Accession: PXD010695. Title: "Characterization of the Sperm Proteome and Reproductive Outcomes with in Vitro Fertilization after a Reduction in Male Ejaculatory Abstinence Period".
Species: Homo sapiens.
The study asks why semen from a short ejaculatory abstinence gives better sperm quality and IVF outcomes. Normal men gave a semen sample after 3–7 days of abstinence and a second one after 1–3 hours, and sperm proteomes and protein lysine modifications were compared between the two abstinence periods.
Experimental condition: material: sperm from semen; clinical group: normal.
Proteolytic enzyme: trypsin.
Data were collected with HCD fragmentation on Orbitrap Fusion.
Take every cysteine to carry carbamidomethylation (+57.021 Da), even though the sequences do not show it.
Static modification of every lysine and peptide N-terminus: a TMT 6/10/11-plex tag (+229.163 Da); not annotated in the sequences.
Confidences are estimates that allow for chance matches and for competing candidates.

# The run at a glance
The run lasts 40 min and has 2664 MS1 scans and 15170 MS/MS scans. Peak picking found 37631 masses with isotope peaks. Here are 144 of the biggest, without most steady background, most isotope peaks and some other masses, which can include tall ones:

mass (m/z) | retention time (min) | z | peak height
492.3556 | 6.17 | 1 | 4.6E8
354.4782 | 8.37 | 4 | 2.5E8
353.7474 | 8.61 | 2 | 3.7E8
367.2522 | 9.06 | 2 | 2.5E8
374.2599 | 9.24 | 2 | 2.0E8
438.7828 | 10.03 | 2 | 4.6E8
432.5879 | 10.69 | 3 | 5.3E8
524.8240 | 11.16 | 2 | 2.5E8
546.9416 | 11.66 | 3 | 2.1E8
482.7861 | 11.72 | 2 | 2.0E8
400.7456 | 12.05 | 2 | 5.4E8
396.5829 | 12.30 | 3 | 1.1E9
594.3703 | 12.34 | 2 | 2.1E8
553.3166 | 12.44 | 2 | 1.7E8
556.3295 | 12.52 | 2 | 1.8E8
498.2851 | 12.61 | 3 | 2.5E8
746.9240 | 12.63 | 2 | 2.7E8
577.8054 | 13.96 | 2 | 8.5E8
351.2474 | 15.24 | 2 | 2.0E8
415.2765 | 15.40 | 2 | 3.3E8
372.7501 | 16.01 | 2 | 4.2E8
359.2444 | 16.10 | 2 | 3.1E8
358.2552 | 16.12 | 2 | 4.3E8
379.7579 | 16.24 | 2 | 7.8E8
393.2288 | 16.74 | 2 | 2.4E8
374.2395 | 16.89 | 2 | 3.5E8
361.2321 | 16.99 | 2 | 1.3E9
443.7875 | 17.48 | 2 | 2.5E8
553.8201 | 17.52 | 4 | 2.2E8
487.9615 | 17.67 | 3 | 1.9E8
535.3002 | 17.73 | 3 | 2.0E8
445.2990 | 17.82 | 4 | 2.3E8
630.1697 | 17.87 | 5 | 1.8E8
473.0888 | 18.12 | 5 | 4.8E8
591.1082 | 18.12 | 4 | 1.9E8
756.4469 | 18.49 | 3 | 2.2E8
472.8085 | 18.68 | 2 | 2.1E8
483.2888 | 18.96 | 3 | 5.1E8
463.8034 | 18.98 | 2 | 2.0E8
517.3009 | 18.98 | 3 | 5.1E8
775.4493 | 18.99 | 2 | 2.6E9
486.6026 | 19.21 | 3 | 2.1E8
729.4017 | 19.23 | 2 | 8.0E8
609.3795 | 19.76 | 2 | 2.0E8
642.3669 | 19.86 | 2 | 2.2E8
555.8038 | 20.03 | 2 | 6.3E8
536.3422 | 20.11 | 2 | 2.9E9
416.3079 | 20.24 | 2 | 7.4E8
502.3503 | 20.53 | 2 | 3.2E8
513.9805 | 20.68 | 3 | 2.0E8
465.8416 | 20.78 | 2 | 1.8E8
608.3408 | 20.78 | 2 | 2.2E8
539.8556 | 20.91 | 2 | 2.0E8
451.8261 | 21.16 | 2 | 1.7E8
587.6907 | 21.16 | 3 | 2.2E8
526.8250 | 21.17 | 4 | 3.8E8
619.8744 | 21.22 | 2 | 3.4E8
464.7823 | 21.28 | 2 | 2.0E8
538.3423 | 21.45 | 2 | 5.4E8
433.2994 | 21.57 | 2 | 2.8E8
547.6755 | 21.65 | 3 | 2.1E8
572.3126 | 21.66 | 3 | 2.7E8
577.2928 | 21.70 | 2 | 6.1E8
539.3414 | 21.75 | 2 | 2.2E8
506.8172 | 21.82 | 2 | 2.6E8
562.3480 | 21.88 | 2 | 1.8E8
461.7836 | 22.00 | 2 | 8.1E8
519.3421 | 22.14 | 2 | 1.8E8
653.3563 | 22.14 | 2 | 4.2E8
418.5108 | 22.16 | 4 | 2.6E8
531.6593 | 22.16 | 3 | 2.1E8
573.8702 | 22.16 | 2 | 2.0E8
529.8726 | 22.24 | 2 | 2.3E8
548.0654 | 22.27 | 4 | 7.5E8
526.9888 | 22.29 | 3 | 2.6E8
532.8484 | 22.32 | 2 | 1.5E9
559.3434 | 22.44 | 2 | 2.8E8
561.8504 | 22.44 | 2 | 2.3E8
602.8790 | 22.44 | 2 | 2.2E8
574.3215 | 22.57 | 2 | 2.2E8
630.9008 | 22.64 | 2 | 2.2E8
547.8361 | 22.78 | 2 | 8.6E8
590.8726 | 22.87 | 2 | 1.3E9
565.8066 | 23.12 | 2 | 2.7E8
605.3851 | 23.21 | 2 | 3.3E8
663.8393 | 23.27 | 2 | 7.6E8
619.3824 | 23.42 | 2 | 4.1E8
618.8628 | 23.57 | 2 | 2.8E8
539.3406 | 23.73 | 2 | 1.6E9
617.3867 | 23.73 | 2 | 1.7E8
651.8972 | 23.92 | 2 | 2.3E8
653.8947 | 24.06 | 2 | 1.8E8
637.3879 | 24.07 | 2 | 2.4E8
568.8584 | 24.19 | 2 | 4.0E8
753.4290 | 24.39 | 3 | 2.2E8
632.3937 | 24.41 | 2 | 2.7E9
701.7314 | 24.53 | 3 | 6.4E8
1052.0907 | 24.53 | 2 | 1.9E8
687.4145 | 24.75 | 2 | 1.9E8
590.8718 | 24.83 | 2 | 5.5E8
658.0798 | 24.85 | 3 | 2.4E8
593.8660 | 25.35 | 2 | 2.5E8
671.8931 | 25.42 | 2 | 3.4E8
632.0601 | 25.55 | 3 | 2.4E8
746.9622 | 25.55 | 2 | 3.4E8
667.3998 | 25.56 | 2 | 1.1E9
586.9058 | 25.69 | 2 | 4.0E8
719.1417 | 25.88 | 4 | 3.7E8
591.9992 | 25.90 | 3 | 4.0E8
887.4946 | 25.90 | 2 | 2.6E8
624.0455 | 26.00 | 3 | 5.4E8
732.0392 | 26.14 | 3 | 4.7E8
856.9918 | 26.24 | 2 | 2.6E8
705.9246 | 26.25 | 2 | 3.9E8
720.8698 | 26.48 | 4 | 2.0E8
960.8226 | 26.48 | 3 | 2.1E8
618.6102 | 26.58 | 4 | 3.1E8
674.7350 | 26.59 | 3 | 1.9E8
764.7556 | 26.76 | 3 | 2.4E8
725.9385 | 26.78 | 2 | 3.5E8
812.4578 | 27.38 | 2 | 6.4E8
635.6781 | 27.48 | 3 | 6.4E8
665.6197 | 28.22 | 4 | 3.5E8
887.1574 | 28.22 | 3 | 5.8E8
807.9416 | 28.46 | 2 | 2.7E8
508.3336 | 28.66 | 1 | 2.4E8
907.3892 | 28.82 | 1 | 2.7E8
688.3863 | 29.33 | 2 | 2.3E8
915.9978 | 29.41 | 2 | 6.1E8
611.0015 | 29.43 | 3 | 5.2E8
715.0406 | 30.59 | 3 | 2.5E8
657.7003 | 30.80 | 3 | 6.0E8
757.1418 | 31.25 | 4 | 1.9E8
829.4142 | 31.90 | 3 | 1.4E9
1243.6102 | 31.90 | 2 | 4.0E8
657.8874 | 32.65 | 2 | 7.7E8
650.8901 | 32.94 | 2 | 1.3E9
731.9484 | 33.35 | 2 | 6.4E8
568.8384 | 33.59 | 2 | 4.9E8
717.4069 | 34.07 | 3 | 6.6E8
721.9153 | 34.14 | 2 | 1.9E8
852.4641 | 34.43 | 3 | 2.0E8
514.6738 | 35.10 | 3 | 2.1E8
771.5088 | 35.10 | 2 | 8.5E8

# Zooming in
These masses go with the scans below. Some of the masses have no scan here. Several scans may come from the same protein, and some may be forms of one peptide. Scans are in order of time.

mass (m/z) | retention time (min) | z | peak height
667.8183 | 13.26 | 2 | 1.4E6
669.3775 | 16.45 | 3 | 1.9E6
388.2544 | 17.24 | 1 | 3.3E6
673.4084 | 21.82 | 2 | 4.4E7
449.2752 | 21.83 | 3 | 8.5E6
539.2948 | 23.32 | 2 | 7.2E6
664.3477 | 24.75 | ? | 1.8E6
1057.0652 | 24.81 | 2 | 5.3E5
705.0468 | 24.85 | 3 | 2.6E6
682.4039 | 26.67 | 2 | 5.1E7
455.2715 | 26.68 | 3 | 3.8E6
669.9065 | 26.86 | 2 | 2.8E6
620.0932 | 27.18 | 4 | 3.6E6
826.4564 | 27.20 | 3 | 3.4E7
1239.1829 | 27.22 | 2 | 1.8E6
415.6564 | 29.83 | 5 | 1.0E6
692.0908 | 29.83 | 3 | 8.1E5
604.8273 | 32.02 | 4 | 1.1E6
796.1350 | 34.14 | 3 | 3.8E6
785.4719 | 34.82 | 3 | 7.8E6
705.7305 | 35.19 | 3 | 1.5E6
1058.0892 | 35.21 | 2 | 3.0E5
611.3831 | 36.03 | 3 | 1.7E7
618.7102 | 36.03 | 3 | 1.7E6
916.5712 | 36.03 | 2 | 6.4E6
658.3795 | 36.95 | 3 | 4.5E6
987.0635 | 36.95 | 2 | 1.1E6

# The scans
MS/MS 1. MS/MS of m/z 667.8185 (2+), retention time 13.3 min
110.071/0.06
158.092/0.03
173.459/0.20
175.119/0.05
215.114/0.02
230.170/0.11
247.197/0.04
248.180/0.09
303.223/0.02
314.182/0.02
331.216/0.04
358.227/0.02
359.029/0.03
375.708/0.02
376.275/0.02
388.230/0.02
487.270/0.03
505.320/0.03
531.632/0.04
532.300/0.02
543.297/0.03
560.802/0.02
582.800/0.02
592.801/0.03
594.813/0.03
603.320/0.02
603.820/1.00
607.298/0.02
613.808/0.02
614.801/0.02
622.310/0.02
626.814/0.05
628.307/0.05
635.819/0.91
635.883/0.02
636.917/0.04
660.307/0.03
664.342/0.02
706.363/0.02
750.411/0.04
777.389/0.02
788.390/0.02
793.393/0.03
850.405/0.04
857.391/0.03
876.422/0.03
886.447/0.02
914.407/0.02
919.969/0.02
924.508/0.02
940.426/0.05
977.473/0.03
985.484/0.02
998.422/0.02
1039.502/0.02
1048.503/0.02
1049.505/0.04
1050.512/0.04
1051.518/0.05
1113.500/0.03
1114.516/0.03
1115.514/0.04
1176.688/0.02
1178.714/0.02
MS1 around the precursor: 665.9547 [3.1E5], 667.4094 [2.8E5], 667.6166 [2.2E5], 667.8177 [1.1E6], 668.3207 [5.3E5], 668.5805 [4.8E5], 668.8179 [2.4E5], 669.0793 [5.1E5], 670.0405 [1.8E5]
Peaks accounted for: 175.119 is y1 +R, 331.216 is b1 +T, 607.298 is b3 +M[Oxidation]E, 857.391 is b5 +YS, 158.092 is y1-NH3, 215.114 is y2-NH3, 314.182 is y3-NH3, 664.342 is y6-CH4SO, 543.297 is b3-CH4SO, 706.363 is b4-CH4SO, 793.393 is b5-CH4SO, 940.426 is b6-CH4SO, 1039.502 is b7-CH4SO, 303.223 is a1, 635.819 is precursor-CH4SO++, 230.170 is tag ion
Hits:
1) TM[Oxidation]EYSM[Oxidation]VGR - 90%

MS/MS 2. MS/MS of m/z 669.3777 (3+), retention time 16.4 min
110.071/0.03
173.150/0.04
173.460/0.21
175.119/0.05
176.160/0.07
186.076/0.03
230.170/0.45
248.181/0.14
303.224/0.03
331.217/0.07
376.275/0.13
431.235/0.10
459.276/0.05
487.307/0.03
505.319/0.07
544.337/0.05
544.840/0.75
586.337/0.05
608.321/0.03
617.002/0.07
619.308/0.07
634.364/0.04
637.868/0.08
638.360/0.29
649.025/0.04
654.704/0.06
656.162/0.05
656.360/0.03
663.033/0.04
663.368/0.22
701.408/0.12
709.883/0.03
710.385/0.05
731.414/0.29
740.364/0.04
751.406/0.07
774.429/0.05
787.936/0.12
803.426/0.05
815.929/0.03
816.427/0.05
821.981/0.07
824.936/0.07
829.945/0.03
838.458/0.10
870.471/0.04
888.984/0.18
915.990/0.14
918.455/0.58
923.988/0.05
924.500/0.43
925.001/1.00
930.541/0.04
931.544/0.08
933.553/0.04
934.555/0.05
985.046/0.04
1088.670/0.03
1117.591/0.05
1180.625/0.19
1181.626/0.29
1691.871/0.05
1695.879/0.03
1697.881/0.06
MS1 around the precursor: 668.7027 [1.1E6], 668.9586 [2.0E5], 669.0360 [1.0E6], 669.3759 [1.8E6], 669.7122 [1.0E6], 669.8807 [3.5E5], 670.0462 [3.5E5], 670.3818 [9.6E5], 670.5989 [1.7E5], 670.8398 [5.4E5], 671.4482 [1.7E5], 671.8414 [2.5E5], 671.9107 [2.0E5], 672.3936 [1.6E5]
Peaks accounted for: 376.275 is y1 +K, 505.319 is y2 +E, 634.364 is y3 +E, 731.414 is y4 +P, 1088.670 is y5 +K, 544.840 is y5++, 637.868 is y7++ +AD, 774.429 is y9++ +CI, 838.458 is y10++ +Q, 331.217 is b1 +T, 459.276 is b2 +Q, 619.308 is b3 +C, 803.426 is b5 +IA, 918.455 is b6 +D, 638.360 is b7++ +K, 751.406 is b9++ +PE, 815.929 is b10++ +E, 487.307 is y2-H2O, 829.945 is y10-NH3++, 303.224 is a1, 663.368 is precursor-H2O+++, 230.170 is tag ion, 816.427 is b10++ isotope
Hits:
1) TQCIADKPEEK - 99%

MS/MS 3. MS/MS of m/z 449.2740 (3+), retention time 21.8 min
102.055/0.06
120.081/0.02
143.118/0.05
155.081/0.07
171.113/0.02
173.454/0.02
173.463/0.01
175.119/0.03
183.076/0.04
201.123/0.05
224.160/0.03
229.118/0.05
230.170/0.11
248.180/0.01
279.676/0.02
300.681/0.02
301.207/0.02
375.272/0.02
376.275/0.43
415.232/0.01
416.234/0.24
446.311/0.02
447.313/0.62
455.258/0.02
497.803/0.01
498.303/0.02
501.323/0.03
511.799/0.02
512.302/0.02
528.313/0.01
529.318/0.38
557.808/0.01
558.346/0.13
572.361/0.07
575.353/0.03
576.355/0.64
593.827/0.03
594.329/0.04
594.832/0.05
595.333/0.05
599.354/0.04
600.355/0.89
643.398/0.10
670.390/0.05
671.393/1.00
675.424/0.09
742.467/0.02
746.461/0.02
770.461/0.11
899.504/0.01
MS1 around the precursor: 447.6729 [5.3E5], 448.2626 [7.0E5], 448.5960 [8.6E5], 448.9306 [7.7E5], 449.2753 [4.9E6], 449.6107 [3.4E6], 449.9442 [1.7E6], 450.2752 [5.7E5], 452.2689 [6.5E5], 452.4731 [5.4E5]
Peaks accounted for: 376.275 is y1 +K, 447.313 is y2 +A, 224.160 is y2++, 576.355 is y3 +E, 675.424 is y4 +V, 746.461 is y5 +A, 301.207 is b1 +A, 416.234 is b2 +D, 529.318 is b3 +L, 600.355 is b4 +A, 671.393 is b5 +A, 770.461 is b6 +V, 899.504 is b7 +E, 558.346 is y3-H2O, 279.676 is y3-H2O++, 501.323 is a3, 572.361 is a4, 643.398 is a5, 742.467 is a6, 143.118 is int(AV-CO), 171.113 is int(AV), 201.123 is int(DL-CO), 229.118 is int(DL), 102.055 is E immonium, 230.170 is tag ion
Hits:
1) ADLAAVEAK - 99%

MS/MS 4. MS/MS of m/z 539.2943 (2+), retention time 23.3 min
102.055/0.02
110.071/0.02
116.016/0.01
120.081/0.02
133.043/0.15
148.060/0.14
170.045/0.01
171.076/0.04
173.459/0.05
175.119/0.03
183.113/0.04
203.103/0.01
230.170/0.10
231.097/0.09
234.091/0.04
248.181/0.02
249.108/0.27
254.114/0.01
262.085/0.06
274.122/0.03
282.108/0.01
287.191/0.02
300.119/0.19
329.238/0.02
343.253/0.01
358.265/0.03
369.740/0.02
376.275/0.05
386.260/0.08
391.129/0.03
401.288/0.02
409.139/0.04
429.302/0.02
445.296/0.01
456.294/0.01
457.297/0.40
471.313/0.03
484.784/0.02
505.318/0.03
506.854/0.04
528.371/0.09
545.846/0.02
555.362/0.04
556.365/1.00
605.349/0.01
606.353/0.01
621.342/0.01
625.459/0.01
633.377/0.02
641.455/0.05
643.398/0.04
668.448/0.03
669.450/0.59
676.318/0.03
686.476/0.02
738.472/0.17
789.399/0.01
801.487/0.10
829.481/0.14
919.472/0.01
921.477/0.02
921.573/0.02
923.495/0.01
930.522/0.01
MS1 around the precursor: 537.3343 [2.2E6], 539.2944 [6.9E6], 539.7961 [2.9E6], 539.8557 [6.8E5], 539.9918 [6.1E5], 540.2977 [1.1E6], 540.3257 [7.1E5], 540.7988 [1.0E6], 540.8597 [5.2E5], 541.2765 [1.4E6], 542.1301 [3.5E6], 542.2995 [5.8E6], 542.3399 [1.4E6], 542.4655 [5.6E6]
Peaks accounted for: 148.060 is y1 +E, 249.108 is y2 +T, 409.139 is y3 +C, 287.191 is b1 +G, 386.260 is b2 +V, 457.297 is b3 +A, 556.365 is b4 +V, 669.450 is b5 +L, 829.481 is b6 +C, 930.522 is b7 +T, 231.097 is y2-H2O, 391.129 is y3-H2O, 358.265 is a2, 429.302 is a3, 528.371 is a4, 641.455 is a5, 801.487 is a6, 234.091 is int(CT-CO), 262.085 is int(CT), 274.122 is int(LC), 102.055 is E immonium, 133.043 is C(cam) immonium, 230.170 is tag ion
Hits:
1) GVAVLCTE - 99%

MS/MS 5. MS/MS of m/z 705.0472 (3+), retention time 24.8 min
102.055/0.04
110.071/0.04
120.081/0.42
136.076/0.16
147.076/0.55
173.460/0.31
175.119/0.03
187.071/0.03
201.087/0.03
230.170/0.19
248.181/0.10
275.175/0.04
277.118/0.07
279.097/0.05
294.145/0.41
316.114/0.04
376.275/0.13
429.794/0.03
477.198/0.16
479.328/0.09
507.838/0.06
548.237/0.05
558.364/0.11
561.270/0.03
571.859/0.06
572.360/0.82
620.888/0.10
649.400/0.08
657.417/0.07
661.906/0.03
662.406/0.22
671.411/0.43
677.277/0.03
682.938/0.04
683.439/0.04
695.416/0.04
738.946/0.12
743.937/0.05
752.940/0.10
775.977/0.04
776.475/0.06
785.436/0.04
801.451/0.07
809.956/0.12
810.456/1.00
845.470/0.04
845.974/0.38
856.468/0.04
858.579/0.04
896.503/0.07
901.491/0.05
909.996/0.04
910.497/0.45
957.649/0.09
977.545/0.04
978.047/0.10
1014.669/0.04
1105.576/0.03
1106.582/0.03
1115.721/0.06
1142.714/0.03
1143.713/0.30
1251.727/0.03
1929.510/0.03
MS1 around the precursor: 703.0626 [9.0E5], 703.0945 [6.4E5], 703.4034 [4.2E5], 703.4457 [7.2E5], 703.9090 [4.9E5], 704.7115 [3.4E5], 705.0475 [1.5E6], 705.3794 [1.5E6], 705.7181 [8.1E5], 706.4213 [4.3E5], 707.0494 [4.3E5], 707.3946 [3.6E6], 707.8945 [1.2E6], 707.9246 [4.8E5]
Peaks accounted for: 147.076 is y1 +Q, 294.145 is y2 +F, 858.579 is b4, 429.794 is b4++, 957.649 is b5 +V, 479.328 is b5++, 1014.669 is b6 +G, 507.838 is b6++, 1143.713 is b7 +E, 572.360 is b7++, 620.888 is b8++ +P, 671.411 is b9++ +T, 752.940 is b10++ +Y, 810.456 is b11++ +D, 845.974 is b12++ +A, 910.497 is b13++ +E, 277.118 is y2-NH3, 477.198 is y4-NH3, 662.406 is b9-H2O++, 743.937 is b10-H2O++, 801.451 is b11-H2O++, 901.491 is b13-H2O++, 1115.721 is a7, 187.071 is int(GE), 201.087 is int(AE), 279.097 is int(YD), 316.114 is int(DAE), 548.237 is int(PTYDA), 677.277 is int(PTYDAE), 102.055 is E immonium, 120.081 is F immonium, 136.076 is Y immonium, 230.170 is tag ion
Hits:
1) LKGTVGEPTYDAEFQ - 99%

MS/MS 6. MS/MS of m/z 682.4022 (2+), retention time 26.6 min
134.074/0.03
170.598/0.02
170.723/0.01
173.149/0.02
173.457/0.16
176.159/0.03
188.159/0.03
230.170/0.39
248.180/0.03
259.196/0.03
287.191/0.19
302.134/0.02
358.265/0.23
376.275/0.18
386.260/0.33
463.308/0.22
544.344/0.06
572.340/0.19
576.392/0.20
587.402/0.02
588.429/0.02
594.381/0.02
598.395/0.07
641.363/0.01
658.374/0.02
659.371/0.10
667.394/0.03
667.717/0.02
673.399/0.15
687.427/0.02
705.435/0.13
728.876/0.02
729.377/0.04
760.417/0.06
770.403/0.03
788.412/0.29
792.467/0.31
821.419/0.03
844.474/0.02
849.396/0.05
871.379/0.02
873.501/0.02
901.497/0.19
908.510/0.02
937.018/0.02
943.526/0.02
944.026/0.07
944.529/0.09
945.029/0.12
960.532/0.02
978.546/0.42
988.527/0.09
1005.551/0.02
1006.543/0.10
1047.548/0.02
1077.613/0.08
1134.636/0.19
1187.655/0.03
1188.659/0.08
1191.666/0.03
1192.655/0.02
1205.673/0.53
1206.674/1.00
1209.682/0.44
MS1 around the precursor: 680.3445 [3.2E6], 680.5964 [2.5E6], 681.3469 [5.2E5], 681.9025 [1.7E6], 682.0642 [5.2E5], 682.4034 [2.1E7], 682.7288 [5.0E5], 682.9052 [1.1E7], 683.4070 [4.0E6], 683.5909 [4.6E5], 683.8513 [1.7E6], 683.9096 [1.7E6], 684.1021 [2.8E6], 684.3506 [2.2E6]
Peaks accounted for: 376.275 is y1 +K, 463.308 is y2 +S, 576.392 is y3 +L, 705.435 is y4 +E, 792.467 is y5 +S, 978.546 is y6 +W, 1077.613 is y7 +V, 287.191 is b1 +G, 386.260 is b2 +V, 572.340 is b3 +W, 659.371 is b4 +S, 788.412 is b5 +E, 901.497 is b6 +L, 988.527 is b7 +S, 687.427 is y4-H2O, 960.532 is y6-H2O, 641.363 is b4-H2O, 770.403 is b5-H2O, 259.196 is a1, 358.265 is a2, 544.344 is a3, 760.417 is a5, 873.501 is a6, 673.399 is precursor-H2O++, 230.170 is tag ion
Hits:
1) GVWSELSK - 99%

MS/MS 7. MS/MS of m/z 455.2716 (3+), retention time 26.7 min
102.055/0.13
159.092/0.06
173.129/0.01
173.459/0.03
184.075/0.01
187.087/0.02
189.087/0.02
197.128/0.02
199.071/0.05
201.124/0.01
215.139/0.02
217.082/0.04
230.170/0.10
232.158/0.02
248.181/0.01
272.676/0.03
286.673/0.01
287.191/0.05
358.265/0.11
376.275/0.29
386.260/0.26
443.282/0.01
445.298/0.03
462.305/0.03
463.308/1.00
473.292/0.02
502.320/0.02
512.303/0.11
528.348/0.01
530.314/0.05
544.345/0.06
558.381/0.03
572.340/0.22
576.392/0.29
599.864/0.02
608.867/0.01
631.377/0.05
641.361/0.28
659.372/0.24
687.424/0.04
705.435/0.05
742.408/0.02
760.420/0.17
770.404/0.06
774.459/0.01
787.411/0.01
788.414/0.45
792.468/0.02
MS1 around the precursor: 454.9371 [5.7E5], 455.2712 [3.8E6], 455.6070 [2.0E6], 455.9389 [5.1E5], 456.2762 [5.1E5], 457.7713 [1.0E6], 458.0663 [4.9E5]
The same neutral mass as scan 6, in a different charge state and at about the same time. The peaks in common include scan 6's b3, b4, b5, y1, y2, y3, y4 and y5.
Peaks accounted for: 376.275 is y1 +K, 463.308 is y2 +S, 232.158 is y2++, 576.392 is y3 +L, 705.435 is y4 +E, 792.468 is y5 +S, 287.191 is b1 +G, 386.260 is b2 +V, 572.340 is b3 +W, 659.372 is b4 +S, 788.414 is b5 +E, 445.298 is y2-H2O, 558.381 is y3-H2O, 687.424 is y4-H2O, 774.459 is y5-H2O, 641.361 is b4-H2O, 770.404 is b5-H2O, 358.265 is a2, 544.345 is a3, 631.377 is a4, 760.420 is a5, 173.129 is int(LS-CO), 189.087 is int(SE-CO), 199.071 is int(SE-H2O), 201.124 is int(LS), 217.082 is int(SE), 102.055 is E immonium, 159.092 is W immonium, 230.170 is tag ion
Hits:
1) GVWSELSK - 99%

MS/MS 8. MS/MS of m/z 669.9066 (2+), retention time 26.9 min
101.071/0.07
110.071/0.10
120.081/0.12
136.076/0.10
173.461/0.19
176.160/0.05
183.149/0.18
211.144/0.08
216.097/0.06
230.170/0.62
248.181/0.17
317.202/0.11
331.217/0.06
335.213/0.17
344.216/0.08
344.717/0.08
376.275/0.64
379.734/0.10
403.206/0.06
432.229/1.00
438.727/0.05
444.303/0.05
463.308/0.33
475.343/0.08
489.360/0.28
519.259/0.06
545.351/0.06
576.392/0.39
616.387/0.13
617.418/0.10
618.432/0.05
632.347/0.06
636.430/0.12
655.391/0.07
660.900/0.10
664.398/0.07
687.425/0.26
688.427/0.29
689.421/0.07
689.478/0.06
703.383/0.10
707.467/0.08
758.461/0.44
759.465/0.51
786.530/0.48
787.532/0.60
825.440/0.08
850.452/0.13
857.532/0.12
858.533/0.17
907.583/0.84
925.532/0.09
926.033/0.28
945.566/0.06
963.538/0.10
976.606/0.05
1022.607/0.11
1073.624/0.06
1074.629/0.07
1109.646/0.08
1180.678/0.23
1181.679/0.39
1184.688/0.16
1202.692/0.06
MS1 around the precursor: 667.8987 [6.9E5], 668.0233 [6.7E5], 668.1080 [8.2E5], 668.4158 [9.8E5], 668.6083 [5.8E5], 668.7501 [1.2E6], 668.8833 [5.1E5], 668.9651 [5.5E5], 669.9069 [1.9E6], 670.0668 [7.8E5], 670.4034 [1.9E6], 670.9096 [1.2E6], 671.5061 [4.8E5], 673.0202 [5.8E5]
Peaks accounted for: 376.275 is y1 +K, 489.360 is y2 +I, 636.430 is y3 +F, 707.467 is y4 +A, 907.583 is y6 +SL, 1022.607 is y7 +N[Deamidated], 317.202 is b1 +S, 432.229 is b2 +N[Deamidated], 519.259 is b3 +S, 632.347 is b4 +L, 703.383 is b5 +A, 850.452 is b6 +F, 963.538 is b7 +I, 660.900 is precursor-H2O++, 120.081 is F immonium, 230.170 is tag ion
Hits:
1) SN[Deamidated]SLAFIK - 99%

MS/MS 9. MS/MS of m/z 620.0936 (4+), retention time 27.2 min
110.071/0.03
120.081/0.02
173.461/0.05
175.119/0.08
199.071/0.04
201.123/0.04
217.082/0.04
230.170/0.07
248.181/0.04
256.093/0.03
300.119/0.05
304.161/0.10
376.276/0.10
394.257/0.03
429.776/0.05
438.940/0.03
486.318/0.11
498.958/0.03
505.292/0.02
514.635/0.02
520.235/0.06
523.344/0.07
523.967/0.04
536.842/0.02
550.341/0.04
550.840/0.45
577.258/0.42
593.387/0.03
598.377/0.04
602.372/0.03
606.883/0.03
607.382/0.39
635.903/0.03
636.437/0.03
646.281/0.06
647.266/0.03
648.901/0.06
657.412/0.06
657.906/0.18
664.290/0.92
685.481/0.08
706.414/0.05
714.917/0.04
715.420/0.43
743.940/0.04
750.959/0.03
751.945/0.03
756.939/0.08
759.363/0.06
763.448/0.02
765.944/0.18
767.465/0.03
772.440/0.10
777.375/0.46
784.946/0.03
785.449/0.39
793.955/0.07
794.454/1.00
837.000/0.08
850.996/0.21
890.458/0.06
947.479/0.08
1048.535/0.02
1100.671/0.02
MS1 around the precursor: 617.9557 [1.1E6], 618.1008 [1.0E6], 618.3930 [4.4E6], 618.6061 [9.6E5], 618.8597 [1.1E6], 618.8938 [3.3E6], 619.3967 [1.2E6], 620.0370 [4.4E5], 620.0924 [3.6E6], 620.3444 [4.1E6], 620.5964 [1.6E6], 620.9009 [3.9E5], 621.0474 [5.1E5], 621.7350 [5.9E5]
Peaks accounted for: 175.119 is y1 +R, 304.161 is y2 +E, 520.235 is y4 +SE, 577.258 is y5 +G, 664.290 is y6 +S, 777.375 is y7 +L, 890.458 is y8 +L, 947.479 is y9 +G, 1048.535 is y10 +T, 394.257 is b3++ +AKE, 429.776 is b4++ +A, 486.318 is b5++ +L, 1100.671 is b6 +E, 550.840 is b6++, 607.382 is b7++ +L, 657.906 is b8++ +T, 715.420 is b9++ +D, 765.944 is b10++ +T, 794.454 is b11++ +G, 850.996 is b12++ +L, 646.281 is y6-H2O, 647.266 is y6-NH3, 759.363 is y7-H2O, 598.377 is b7-H2O++, 648.901 is b8-H2O++, 706.414 is b9-H2O++, 756.939 is b10-H2O++, 785.449 is b11-H2O++, 199.071 is int(TD-H2O), 201.123 is int(LS), 217.082 is int(TD), 230.170 is tag ion
Hits:
1) AKEALELTDTGLLSGSEER - 99%

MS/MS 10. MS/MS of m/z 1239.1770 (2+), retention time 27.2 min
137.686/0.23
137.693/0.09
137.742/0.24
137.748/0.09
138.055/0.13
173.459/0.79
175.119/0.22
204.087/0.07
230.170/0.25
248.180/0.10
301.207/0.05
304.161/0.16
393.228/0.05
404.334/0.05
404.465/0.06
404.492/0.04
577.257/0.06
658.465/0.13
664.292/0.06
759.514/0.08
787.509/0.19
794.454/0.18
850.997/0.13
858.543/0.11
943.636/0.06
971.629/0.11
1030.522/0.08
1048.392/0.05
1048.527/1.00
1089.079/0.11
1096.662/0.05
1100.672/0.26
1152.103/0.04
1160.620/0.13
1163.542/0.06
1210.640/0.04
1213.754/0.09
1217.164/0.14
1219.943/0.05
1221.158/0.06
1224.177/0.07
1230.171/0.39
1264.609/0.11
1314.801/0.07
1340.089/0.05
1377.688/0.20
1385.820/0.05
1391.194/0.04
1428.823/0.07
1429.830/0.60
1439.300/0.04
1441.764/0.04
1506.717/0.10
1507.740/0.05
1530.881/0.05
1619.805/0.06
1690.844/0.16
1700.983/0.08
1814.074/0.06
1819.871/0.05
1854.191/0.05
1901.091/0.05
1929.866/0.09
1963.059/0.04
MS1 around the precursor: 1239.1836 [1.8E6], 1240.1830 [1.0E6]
Same neutral mass as scan 9, at another charge and at about the same time. Recurring here: that scan's b6, b11++, b12++, y1, y2, y5, y6 and y10.
Peaks accounted for: 175.119 is y1 +R, 304.161 is y2 +E, 577.257 is y5 +GSE, 664.292 is y6 +S, 1048.527 is y10, 1163.542 is y11 +D, 1264.609 is y12 +T, 1377.688 is y13 +L, 1506.717 is y14 +E, 1619.805 is y15 +L, 1690.844 is y16 +A, 1089.079 is y18++ +KE, 301.207 is b1 +A, 658.465 is b2 +K, 787.509 is b3 +E, 858.543 is b4 +A, 971.629 is b5 +L, 1100.672 is b6 +E, 1213.754 is b7 +L, 1314.801 is b8 +T, 1429.830 is b9 +D, 1530.881 is b10 +T, 794.454 is b11++ +G, 1700.983 is b12 +L, 850.997 is b12++, 1814.074 is b13 +L, 1901.091 is b14 +S, 1030.522 is y10-H2O, 759.514 is a3, 943.636 is a5, 1230.171 is precursor-H2O++, 230.170 is tag ion
Hits:
1) AKEALELTDTGLLSGSEER - 99%

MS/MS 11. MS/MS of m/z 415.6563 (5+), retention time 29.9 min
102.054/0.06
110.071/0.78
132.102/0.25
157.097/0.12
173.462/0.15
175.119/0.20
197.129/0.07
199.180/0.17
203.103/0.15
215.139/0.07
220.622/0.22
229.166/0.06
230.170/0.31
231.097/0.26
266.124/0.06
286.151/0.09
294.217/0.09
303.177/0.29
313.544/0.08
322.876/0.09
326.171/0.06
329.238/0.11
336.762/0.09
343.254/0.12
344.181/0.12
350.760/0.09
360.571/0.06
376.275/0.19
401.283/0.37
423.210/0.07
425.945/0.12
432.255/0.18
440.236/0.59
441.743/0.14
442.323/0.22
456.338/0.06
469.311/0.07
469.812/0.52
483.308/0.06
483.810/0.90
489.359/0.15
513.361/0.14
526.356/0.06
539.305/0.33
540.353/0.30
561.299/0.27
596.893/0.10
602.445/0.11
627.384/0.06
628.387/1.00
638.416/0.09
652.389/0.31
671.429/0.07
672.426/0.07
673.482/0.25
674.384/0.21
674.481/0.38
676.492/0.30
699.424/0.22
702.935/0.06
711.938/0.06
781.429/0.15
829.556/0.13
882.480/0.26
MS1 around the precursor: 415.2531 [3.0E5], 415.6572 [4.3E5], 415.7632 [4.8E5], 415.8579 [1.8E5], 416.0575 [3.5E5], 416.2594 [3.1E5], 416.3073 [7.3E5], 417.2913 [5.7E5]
Peaks accounted for: 175.119 is y1 +R, 303.177 is y2 +Q, 440.236 is y3 +H, 220.622 is y3++, 539.305 is y4 +V, 652.389 is y5 +L, 781.429 is y6 +E, 882.480 is y7 +T, 441.743 is y7++, 294.217 is b1++ +K, 350.760 is b2++ +L, 829.556 is b3 +E, 483.810 is b4++ +H, 322.876 is b4+++, 540.353 is b5++ +L, 360.571 is b5+++, 596.893 is b6++ +I, 711.938 is b8++ +TE, 286.151 is y2-NH3, 423.210 is y3-NH3, 638.416 is b7-H2O++, 702.935 is b8-H2O++, 197.129 is int(IT-H2O), 203.103 is int(TE-CO), 215.139 is int(IT), 231.097 is int(TE), 266.124 is int(HQ), 326.171 is int(ITE-H2O), 344.181 is int(ITE), 102.054 is E immonium, 110.071 is H immonium, 230.170 is tag ion
Hits:
1) KLEHLITELVHQR - 99%

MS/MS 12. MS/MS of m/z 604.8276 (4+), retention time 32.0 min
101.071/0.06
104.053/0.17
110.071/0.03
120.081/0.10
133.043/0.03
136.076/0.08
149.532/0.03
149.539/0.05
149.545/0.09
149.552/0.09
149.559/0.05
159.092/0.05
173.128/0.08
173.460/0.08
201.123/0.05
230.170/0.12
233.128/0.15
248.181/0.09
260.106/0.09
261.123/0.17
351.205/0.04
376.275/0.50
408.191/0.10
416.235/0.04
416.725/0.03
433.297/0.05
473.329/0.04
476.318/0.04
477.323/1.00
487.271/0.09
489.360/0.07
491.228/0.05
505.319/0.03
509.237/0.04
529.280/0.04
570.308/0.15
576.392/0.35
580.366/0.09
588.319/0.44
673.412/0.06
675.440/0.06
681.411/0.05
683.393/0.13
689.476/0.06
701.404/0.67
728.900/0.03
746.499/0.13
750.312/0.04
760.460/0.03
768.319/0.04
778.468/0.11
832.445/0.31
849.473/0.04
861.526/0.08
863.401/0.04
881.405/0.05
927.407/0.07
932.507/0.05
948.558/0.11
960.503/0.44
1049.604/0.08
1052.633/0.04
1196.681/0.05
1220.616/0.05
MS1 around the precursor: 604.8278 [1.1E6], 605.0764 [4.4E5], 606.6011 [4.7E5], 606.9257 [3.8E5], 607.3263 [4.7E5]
Peaks accounted for: 376.275 is y1 +K, 477.323 is y2 +T, 576.392 is y3 +V, 689.476 is y4 +L, 746.499 is y5 +G, 861.526 is y6 +N[Deamidated], 948.558 is y7 +S, 1049.604 is y8 +T, 1196.681 is y9 +F, 728.900 is y11++ +PY, 416.235 is b2 +DA, 487.271 is b3 +A, 588.319 is b4 +T, 701.404 is b5 +I, 832.445 is b6 +M, 960.503 is b7 +Q, 1220.616 is b9 +PY, 570.308 is b4-H2O, 683.393 is b5-H2O, 673.412 is a5, 932.507 is a7, 173.128 is int(VT-CO), 201.123 is int(VT), 233.128 is int(PY-CO), 260.106 is int(MQ), 261.123 is int(PY), 408.191 is int(PYF), 509.237 is int(PYFT), 101.071 is Q immonium, 104.053 is M immonium, 120.081 is F immonium, 136.076 is Y immonium, 230.170 is tag ion
Hits:
1) DAATIMQPYFTSN[Deamidated]GLVTK - 99%

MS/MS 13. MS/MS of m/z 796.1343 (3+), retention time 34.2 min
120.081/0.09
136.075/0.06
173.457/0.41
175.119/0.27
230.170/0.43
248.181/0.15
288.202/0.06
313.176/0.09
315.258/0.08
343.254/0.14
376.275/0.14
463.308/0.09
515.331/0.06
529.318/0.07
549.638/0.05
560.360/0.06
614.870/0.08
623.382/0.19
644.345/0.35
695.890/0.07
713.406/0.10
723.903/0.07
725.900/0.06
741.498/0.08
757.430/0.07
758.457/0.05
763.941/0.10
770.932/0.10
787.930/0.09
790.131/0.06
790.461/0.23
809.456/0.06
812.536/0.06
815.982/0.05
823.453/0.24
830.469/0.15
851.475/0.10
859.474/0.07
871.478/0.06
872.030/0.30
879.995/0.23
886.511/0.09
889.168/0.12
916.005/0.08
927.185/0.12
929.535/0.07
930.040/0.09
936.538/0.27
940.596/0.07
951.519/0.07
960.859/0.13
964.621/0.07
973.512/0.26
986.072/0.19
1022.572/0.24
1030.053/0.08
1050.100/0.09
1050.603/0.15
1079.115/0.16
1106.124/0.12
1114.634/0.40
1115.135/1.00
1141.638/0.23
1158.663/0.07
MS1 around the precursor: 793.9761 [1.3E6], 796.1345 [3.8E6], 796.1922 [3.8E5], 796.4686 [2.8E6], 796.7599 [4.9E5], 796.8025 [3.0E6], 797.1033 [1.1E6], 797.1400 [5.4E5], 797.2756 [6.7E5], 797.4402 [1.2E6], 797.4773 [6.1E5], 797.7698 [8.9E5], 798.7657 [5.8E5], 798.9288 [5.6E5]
Peaks accounted for: 175.119 is y1 +R, 288.202 is y2 +I, 515.331 is y4 +VQ, 741.498 is y6 +LL, 812.536 is y7 +A, 940.596 is y8 +Q, 1158.663 is y9 +W[Dioxidation], 758.457 is y10++ +K, 872.030 is y12++ +LN, 929.535 is y13++ +D, 1022.572 is y15++ +GE, 343.254 is b1 +L, 529.318 is b3 +GE, 644.345 is b4 +D, 757.430 is b5 +L, 871.478 is b6 +N, 614.870 is b7++ +K, 723.903 is b8++ +W[Dioxidation], 787.930 is b9++ +Q, 823.453 is b10++ +A, 879.995 is b11++ +L, 936.538 is b12++ +L, 986.072 is b13++ +V, 1050.100 is b14++ +Q, 1141.638 is y9-NH3, 315.258 is a1, 790.131 is precursor-H2O+++, 790.461 is precursor-NH3+++, 230.170 is tag ion, 930.040 is y13++ isotope, 1050.603 is b14++ isotope
Hits:
1) LGEDLNKW[Dioxidation]QALLVQIR - 90%

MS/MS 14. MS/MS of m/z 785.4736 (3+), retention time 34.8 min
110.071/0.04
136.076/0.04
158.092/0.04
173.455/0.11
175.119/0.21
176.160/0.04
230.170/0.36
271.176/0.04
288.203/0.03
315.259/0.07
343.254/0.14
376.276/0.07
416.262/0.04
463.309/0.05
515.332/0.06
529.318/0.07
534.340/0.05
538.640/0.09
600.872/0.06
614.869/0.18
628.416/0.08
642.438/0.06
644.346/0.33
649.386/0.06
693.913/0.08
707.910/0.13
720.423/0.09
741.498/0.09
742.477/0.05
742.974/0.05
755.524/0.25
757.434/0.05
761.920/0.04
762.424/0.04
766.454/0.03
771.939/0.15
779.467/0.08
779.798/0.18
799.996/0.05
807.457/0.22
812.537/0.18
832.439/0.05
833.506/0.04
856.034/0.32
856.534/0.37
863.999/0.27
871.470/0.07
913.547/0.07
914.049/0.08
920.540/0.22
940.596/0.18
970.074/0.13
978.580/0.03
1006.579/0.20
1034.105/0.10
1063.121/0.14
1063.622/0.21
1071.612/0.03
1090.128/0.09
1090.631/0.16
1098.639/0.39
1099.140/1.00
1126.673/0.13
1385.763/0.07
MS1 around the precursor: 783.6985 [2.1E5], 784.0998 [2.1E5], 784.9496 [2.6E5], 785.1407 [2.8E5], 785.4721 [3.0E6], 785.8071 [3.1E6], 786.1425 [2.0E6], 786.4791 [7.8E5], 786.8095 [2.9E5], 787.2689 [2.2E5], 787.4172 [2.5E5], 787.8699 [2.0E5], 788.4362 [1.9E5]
Relative to scan 13, the neutral mass is about 31.98 Da lighter. The peaks in common include scan 13's b6, b7++, y1, y2, y4, y6, y7 and y8. Moved by the same mass, divided by the ion's charge: that scan's b8++ to 707.910, b9++ to 771.939, b10++ to 807.457, b11++ to 863.999, b12++ to 920.540.
Peaks accounted for: 175.119 is y1 +R, 288.203 is y2 +I, 416.262 is y3 +Q, 515.332 is y4 +V, 628.416 is y5 +L, 741.498 is y6 +L, 812.537 is y7 +A, 940.596 is y8 +Q, 1126.673 is y9 +W, 742.477 is y10++ +K, 856.034 is y12++ +LN, 913.547 is y13++ +D, 1006.579 is y15++ +GE, 343.254 is b1 +L, 529.318 is b3 +GE, 644.346 is b4 +D, 757.434 is b5 +L, 871.470 is b6 +N, 614.869 is b7++ +K, 707.910 is b8++ +W, 771.939 is b9++ +Q, 807.457 is b10++ +A, 863.999 is b11++ +L, 920.540 is b12++ +L, 970.074 is b13++ +V, 1034.105 is b14++ +Q, 158.092 is y1-NH3, 271.176 is y2-NH3, 315.259 is a1, 779.467 is precursor-H2O+++, 779.798 is precursor-NH3+++, 230.170 is tag ion, 742.974 is y10++ isotope, 856.534 is y12++ isotope, 914.049 is y13++ isotope
Hits:
1) LGEDLNKWQALLVQIR - 99%

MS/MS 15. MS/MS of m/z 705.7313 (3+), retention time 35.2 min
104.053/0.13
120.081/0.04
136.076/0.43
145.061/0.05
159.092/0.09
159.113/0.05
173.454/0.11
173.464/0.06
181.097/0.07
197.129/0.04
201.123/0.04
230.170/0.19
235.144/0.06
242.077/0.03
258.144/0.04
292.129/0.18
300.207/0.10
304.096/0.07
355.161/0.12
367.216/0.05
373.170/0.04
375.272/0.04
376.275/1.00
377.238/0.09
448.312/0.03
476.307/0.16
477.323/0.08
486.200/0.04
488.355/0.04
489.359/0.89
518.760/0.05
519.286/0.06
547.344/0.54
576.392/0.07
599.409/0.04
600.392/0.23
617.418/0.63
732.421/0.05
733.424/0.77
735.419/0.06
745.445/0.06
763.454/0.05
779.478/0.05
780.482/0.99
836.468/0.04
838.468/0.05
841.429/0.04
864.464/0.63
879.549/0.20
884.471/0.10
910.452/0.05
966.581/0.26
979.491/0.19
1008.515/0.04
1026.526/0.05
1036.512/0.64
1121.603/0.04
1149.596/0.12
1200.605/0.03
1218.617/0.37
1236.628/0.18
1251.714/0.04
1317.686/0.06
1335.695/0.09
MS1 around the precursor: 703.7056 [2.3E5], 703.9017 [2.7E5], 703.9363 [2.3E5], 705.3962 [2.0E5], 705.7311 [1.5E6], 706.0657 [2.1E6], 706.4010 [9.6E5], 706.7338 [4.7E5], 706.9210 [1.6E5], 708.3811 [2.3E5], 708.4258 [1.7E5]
Peaks accounted for: 376.275 is y1 +K, 489.359 is y2 +I, 617.418 is y3 +Q, 780.482 is y4 +Y, 879.549 is y5 +V, 966.581 is y6 +S, 1251.714 is y9 +N[Deamidated]GL, 377.238 is b1 +F, 476.307 is b2 +V, 547.344 is b3 +A, 733.424 is b4 +W, 864.464 is b5 +M, 979.491 is b6 +N[Deamidated], 1036.512 is b7 +G, 1149.596 is b8 +L, 1236.628 is b9 +S, 1335.695 is b10 +V, 599.409 is y3-H2O, 600.392 is y3-NH3, 763.454 is y4-NH3, 1218.617 is b9-H2O, 1317.686 is b10-H2O, 448.312 is a2, 836.468 is a5, 1008.515 is a7, 1121.603 is a8, 201.123 is int(LS), 258.144 is int(GLS), 292.129 is int(YQ), 304.096 is int(MN[Deamidated]G), 373.170 is int(N[Deamidated]GLS), 104.053 is M immonium, 120.081 is F immonium, 136.076 is Y immonium, 159.092 is W immonium, 230.170 is tag ion
Hits:
1) FVAWMN[Deamidated]GLSVYQIK - 99%

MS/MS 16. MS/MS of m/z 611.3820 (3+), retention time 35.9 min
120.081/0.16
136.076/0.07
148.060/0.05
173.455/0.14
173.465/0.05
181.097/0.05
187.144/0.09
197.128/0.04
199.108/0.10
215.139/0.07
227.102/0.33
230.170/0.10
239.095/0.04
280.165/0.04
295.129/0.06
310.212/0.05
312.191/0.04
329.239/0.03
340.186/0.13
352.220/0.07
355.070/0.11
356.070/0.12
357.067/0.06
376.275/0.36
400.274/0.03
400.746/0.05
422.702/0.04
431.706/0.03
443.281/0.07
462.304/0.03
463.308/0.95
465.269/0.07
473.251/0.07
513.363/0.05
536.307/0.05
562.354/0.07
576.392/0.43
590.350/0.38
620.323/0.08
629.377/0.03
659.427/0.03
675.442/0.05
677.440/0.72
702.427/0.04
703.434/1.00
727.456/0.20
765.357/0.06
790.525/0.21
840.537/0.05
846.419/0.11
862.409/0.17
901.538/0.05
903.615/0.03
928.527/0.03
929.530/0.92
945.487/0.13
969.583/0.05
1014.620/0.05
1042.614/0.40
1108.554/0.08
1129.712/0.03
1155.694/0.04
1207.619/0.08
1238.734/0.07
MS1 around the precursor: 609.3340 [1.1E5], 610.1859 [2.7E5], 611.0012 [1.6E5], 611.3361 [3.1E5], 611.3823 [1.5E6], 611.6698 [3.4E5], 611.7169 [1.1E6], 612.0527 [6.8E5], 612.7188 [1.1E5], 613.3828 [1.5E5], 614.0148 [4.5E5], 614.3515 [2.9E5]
Peaks accounted for: 376.275 is y1 +K, 463.308 is y2 +S, 576.392 is y3 +L, 677.440 is y4 +T, 790.525 is y5 +I, 903.615 is y6 +I, 1129.712 is y8 +PE, 329.239 is b1 +V, 443.281 is b2 +N, 590.350 is b3 +F, 703.434 is b4 +L, 929.530 is b6 +PE, 1042.614 is b7 +I, 1155.694 is b8 +I, 659.427 is y4-H2O, 1238.734 is b9-H2O, 562.354 is a3, 675.442 is a4, 901.538 is a6, 1014.620 is a7, 187.144 is int(IT-CO), 197.128 is int(IT-H2O), 199.108 is int(PE-CO), 215.139 is int(IT), 227.102 is int(PE), 340.186 is int(LPE), 120.081 is F immonium, 230.170 is tag ion
Hits:
1) VNFLPEIITLSK - 99%
Apparently also in the isolation window: AVLVDLEPGTMDSVR (3+, m/z 611.00): 400.274 is b2, 513.363 is b3, 727.456 is b5, 765.357 is y7, 840.537 is b6, 862.409 is y8, 969.583 is b7

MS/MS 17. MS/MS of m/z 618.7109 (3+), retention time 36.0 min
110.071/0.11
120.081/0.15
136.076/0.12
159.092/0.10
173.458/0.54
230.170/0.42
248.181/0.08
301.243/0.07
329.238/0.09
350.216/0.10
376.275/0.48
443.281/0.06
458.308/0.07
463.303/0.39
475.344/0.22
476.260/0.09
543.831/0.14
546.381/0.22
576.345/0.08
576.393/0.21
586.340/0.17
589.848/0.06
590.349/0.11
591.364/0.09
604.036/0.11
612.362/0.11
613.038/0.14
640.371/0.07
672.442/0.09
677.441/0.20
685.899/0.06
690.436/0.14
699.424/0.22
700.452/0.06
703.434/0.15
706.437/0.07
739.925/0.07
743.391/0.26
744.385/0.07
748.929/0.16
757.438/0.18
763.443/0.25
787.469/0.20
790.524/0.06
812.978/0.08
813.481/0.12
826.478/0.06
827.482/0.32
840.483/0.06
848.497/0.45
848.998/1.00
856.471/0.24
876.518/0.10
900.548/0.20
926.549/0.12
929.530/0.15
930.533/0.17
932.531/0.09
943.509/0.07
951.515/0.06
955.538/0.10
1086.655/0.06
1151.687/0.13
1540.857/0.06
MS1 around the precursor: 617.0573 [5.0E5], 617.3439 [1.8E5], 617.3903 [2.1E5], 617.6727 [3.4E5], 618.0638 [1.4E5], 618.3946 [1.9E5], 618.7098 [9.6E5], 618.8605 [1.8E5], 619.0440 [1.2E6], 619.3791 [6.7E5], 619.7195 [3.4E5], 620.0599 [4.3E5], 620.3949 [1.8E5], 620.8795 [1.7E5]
Relative to scan 16, this peptide measures about 21.99 Da heavier. Recurring here: that scan's b2, b3, b4, y1, y2, y3, y4 and y5. Moved by the same mass: scan 16's b6 to 951.515, y8 to 1151.687.
Peaks accounted for: 376.275 is y1 +K, 463.303 is y2 +S, 576.393 is y3 +L, 677.441 is y4 +T, 790.524 is y5 +I, 1151.687 is y8 +PE[Cation:Na]I, 576.345 is y8++, 763.443 is y11++ +NFL, 329.238 is b1 +V, 443.281 is b2 +N, 590.349 is b3 +F, 703.434 is b4 +L, 951.515 is b6 +PE[Cation:Na], 301.243 is a1, 613.038 is precursor-NH3+++, 120.081 is F immonium, 230.170 is tag ion
Hits:
1) VNFLPEIITLSK, carrying a sodium ion in place of a proton (+21.982 Da) at an undetermined site - 90%

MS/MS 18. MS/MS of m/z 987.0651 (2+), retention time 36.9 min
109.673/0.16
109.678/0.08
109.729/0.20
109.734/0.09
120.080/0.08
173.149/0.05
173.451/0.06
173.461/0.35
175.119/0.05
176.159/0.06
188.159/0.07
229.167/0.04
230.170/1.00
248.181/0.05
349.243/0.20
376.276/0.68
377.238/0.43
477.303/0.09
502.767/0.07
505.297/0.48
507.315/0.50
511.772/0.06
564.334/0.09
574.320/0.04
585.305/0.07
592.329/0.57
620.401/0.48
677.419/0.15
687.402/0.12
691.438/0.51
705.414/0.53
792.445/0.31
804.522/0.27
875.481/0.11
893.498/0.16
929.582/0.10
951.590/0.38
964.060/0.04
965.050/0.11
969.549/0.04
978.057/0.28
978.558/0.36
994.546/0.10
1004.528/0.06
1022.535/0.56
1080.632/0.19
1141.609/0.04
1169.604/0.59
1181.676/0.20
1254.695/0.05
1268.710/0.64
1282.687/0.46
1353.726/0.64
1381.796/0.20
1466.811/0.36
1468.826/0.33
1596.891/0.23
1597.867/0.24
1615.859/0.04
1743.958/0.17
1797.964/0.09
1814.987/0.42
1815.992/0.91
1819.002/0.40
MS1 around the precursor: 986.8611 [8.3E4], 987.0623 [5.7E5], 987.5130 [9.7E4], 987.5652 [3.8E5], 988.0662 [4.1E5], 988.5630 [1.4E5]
Peaks accounted for: 376.276 is y1 +K, 507.315 is y2 +M, 620.401 is y3 +L, 691.438 is y4 +A, 804.522 is y5 +L, 951.590 is y6 +F, 1080.632 is y7 +E, 1181.676 is y8 +T, 1268.710 is y9 +S, 1381.796 is y10 +I, 1468.826 is y11 +S, 1596.891 is y12 +Q, 377.238 is b1 +F, 505.297 is b2 +Q, 592.329 is b3 +S, 705.414 is b4 +I, 792.445 is b5 +S, 893.498 is b6 +T, 1022.535 is b7 +E, 1169.604 is b8 +F, 1282.687 is b9 +L, 1353.726 is b10 +A, 1466.811 is b11 +L, 574.320 is b3-H2O, 687.402 is b4-H2O, 875.481 is b6-H2O, 1004.528 is b7-H2O, 349.243 is a1, 477.303 is a2, 564.334 is a3, 677.419 is a4, 994.546 is a7, 1141.609 is a8, 1254.695 is a9, 978.057 is precursor-H2O++, 978.558 is precursor-NH3++, 120.080 is F immonium, 230.170 is tag ion
Hits:
1) FQSISTEFLALMK - 99%

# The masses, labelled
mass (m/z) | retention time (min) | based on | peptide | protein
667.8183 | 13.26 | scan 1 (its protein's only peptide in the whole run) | TM[Oxidation]EYSM[Oxidation]VGR | RSPH3 (rests on one peptide)
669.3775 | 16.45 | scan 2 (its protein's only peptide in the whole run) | TQCIADKPEEK | LTBP3 (rests on one peptide)
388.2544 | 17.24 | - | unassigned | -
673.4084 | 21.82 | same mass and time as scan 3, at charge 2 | ADLAAVEAK | DYNC1H1
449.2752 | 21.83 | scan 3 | ADLAAVEAK | DYNC1H1
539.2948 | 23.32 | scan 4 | GVAVLCTE | DYNC1H1
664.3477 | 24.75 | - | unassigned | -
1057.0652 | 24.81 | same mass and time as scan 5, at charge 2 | LKGTVGEPTYDAEFQ | DYNC1H1
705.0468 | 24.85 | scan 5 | LKGTVGEPTYDAEFQ | DYNC1H1
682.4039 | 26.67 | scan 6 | GVWSELSK | DYNC1H1
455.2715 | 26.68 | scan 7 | GVWSELSK | DYNC1H1
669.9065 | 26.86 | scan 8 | SN[Deamidated]SLAFIK | DYNC1H1
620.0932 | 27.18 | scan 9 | AKEALELTDTGLLSGSEER | DYNC1H1
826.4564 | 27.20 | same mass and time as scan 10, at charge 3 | AKEALELTDTGLLSGSEER | DYNC1H1
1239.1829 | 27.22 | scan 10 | AKEALELTDTGLLSGSEER | DYNC1H1
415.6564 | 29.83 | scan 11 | KLEHLITELVHQR | DYNC1H1
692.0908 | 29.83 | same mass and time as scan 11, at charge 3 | KLEHLITELVHQR | DYNC1H1
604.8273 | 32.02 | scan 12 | DAATIMQPYFTSN[Deamidated]GLVTK | DYNC1H1
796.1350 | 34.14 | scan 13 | LGEDLNKW[Dioxidation]QALLVQIR | DYNC1H1
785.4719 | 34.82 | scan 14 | LGEDLNKWQALLVQIR | DYNC1H1
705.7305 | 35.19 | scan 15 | FVAWMN[Deamidated]GLSVYQIK | DYNC1H1
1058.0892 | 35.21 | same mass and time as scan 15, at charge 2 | FVAWMN[Deamidated]GLSVYQIK | DYNC1H1
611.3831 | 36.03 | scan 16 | VNFLPEIITLSK | DYNC1H1
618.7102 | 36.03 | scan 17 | VNFLPEIITLSK with a sodium ion in place of a proton (+21.982 Da); the site is not settled | DYNC1H1
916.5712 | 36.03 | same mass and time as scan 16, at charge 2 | VNFLPEIITLSK | DYNC1H1
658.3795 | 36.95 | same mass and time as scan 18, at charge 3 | FQSISTEFLALMK | DYNC1H1
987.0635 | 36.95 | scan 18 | FQSISTEFLALMK | DYNC1H1

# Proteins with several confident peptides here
- Scans 3, 4, 5, 6, 7, 8, 9, 10, 11, 12, 13, 14, 15, 16, 17 and 18: 12 peptides of Cytoplasmic dynein 1 heavy chain 1 (DYNC1H1, Q14204). These scans cover residues 113-120, 737-748, 1072-1087, 1300-1318, 1331-1338, 1568-1580, 1807-1819, 2418-2435, 2949-2962, 3463-3471, 3892-3906 and 4639-4646 of its 4646 residues.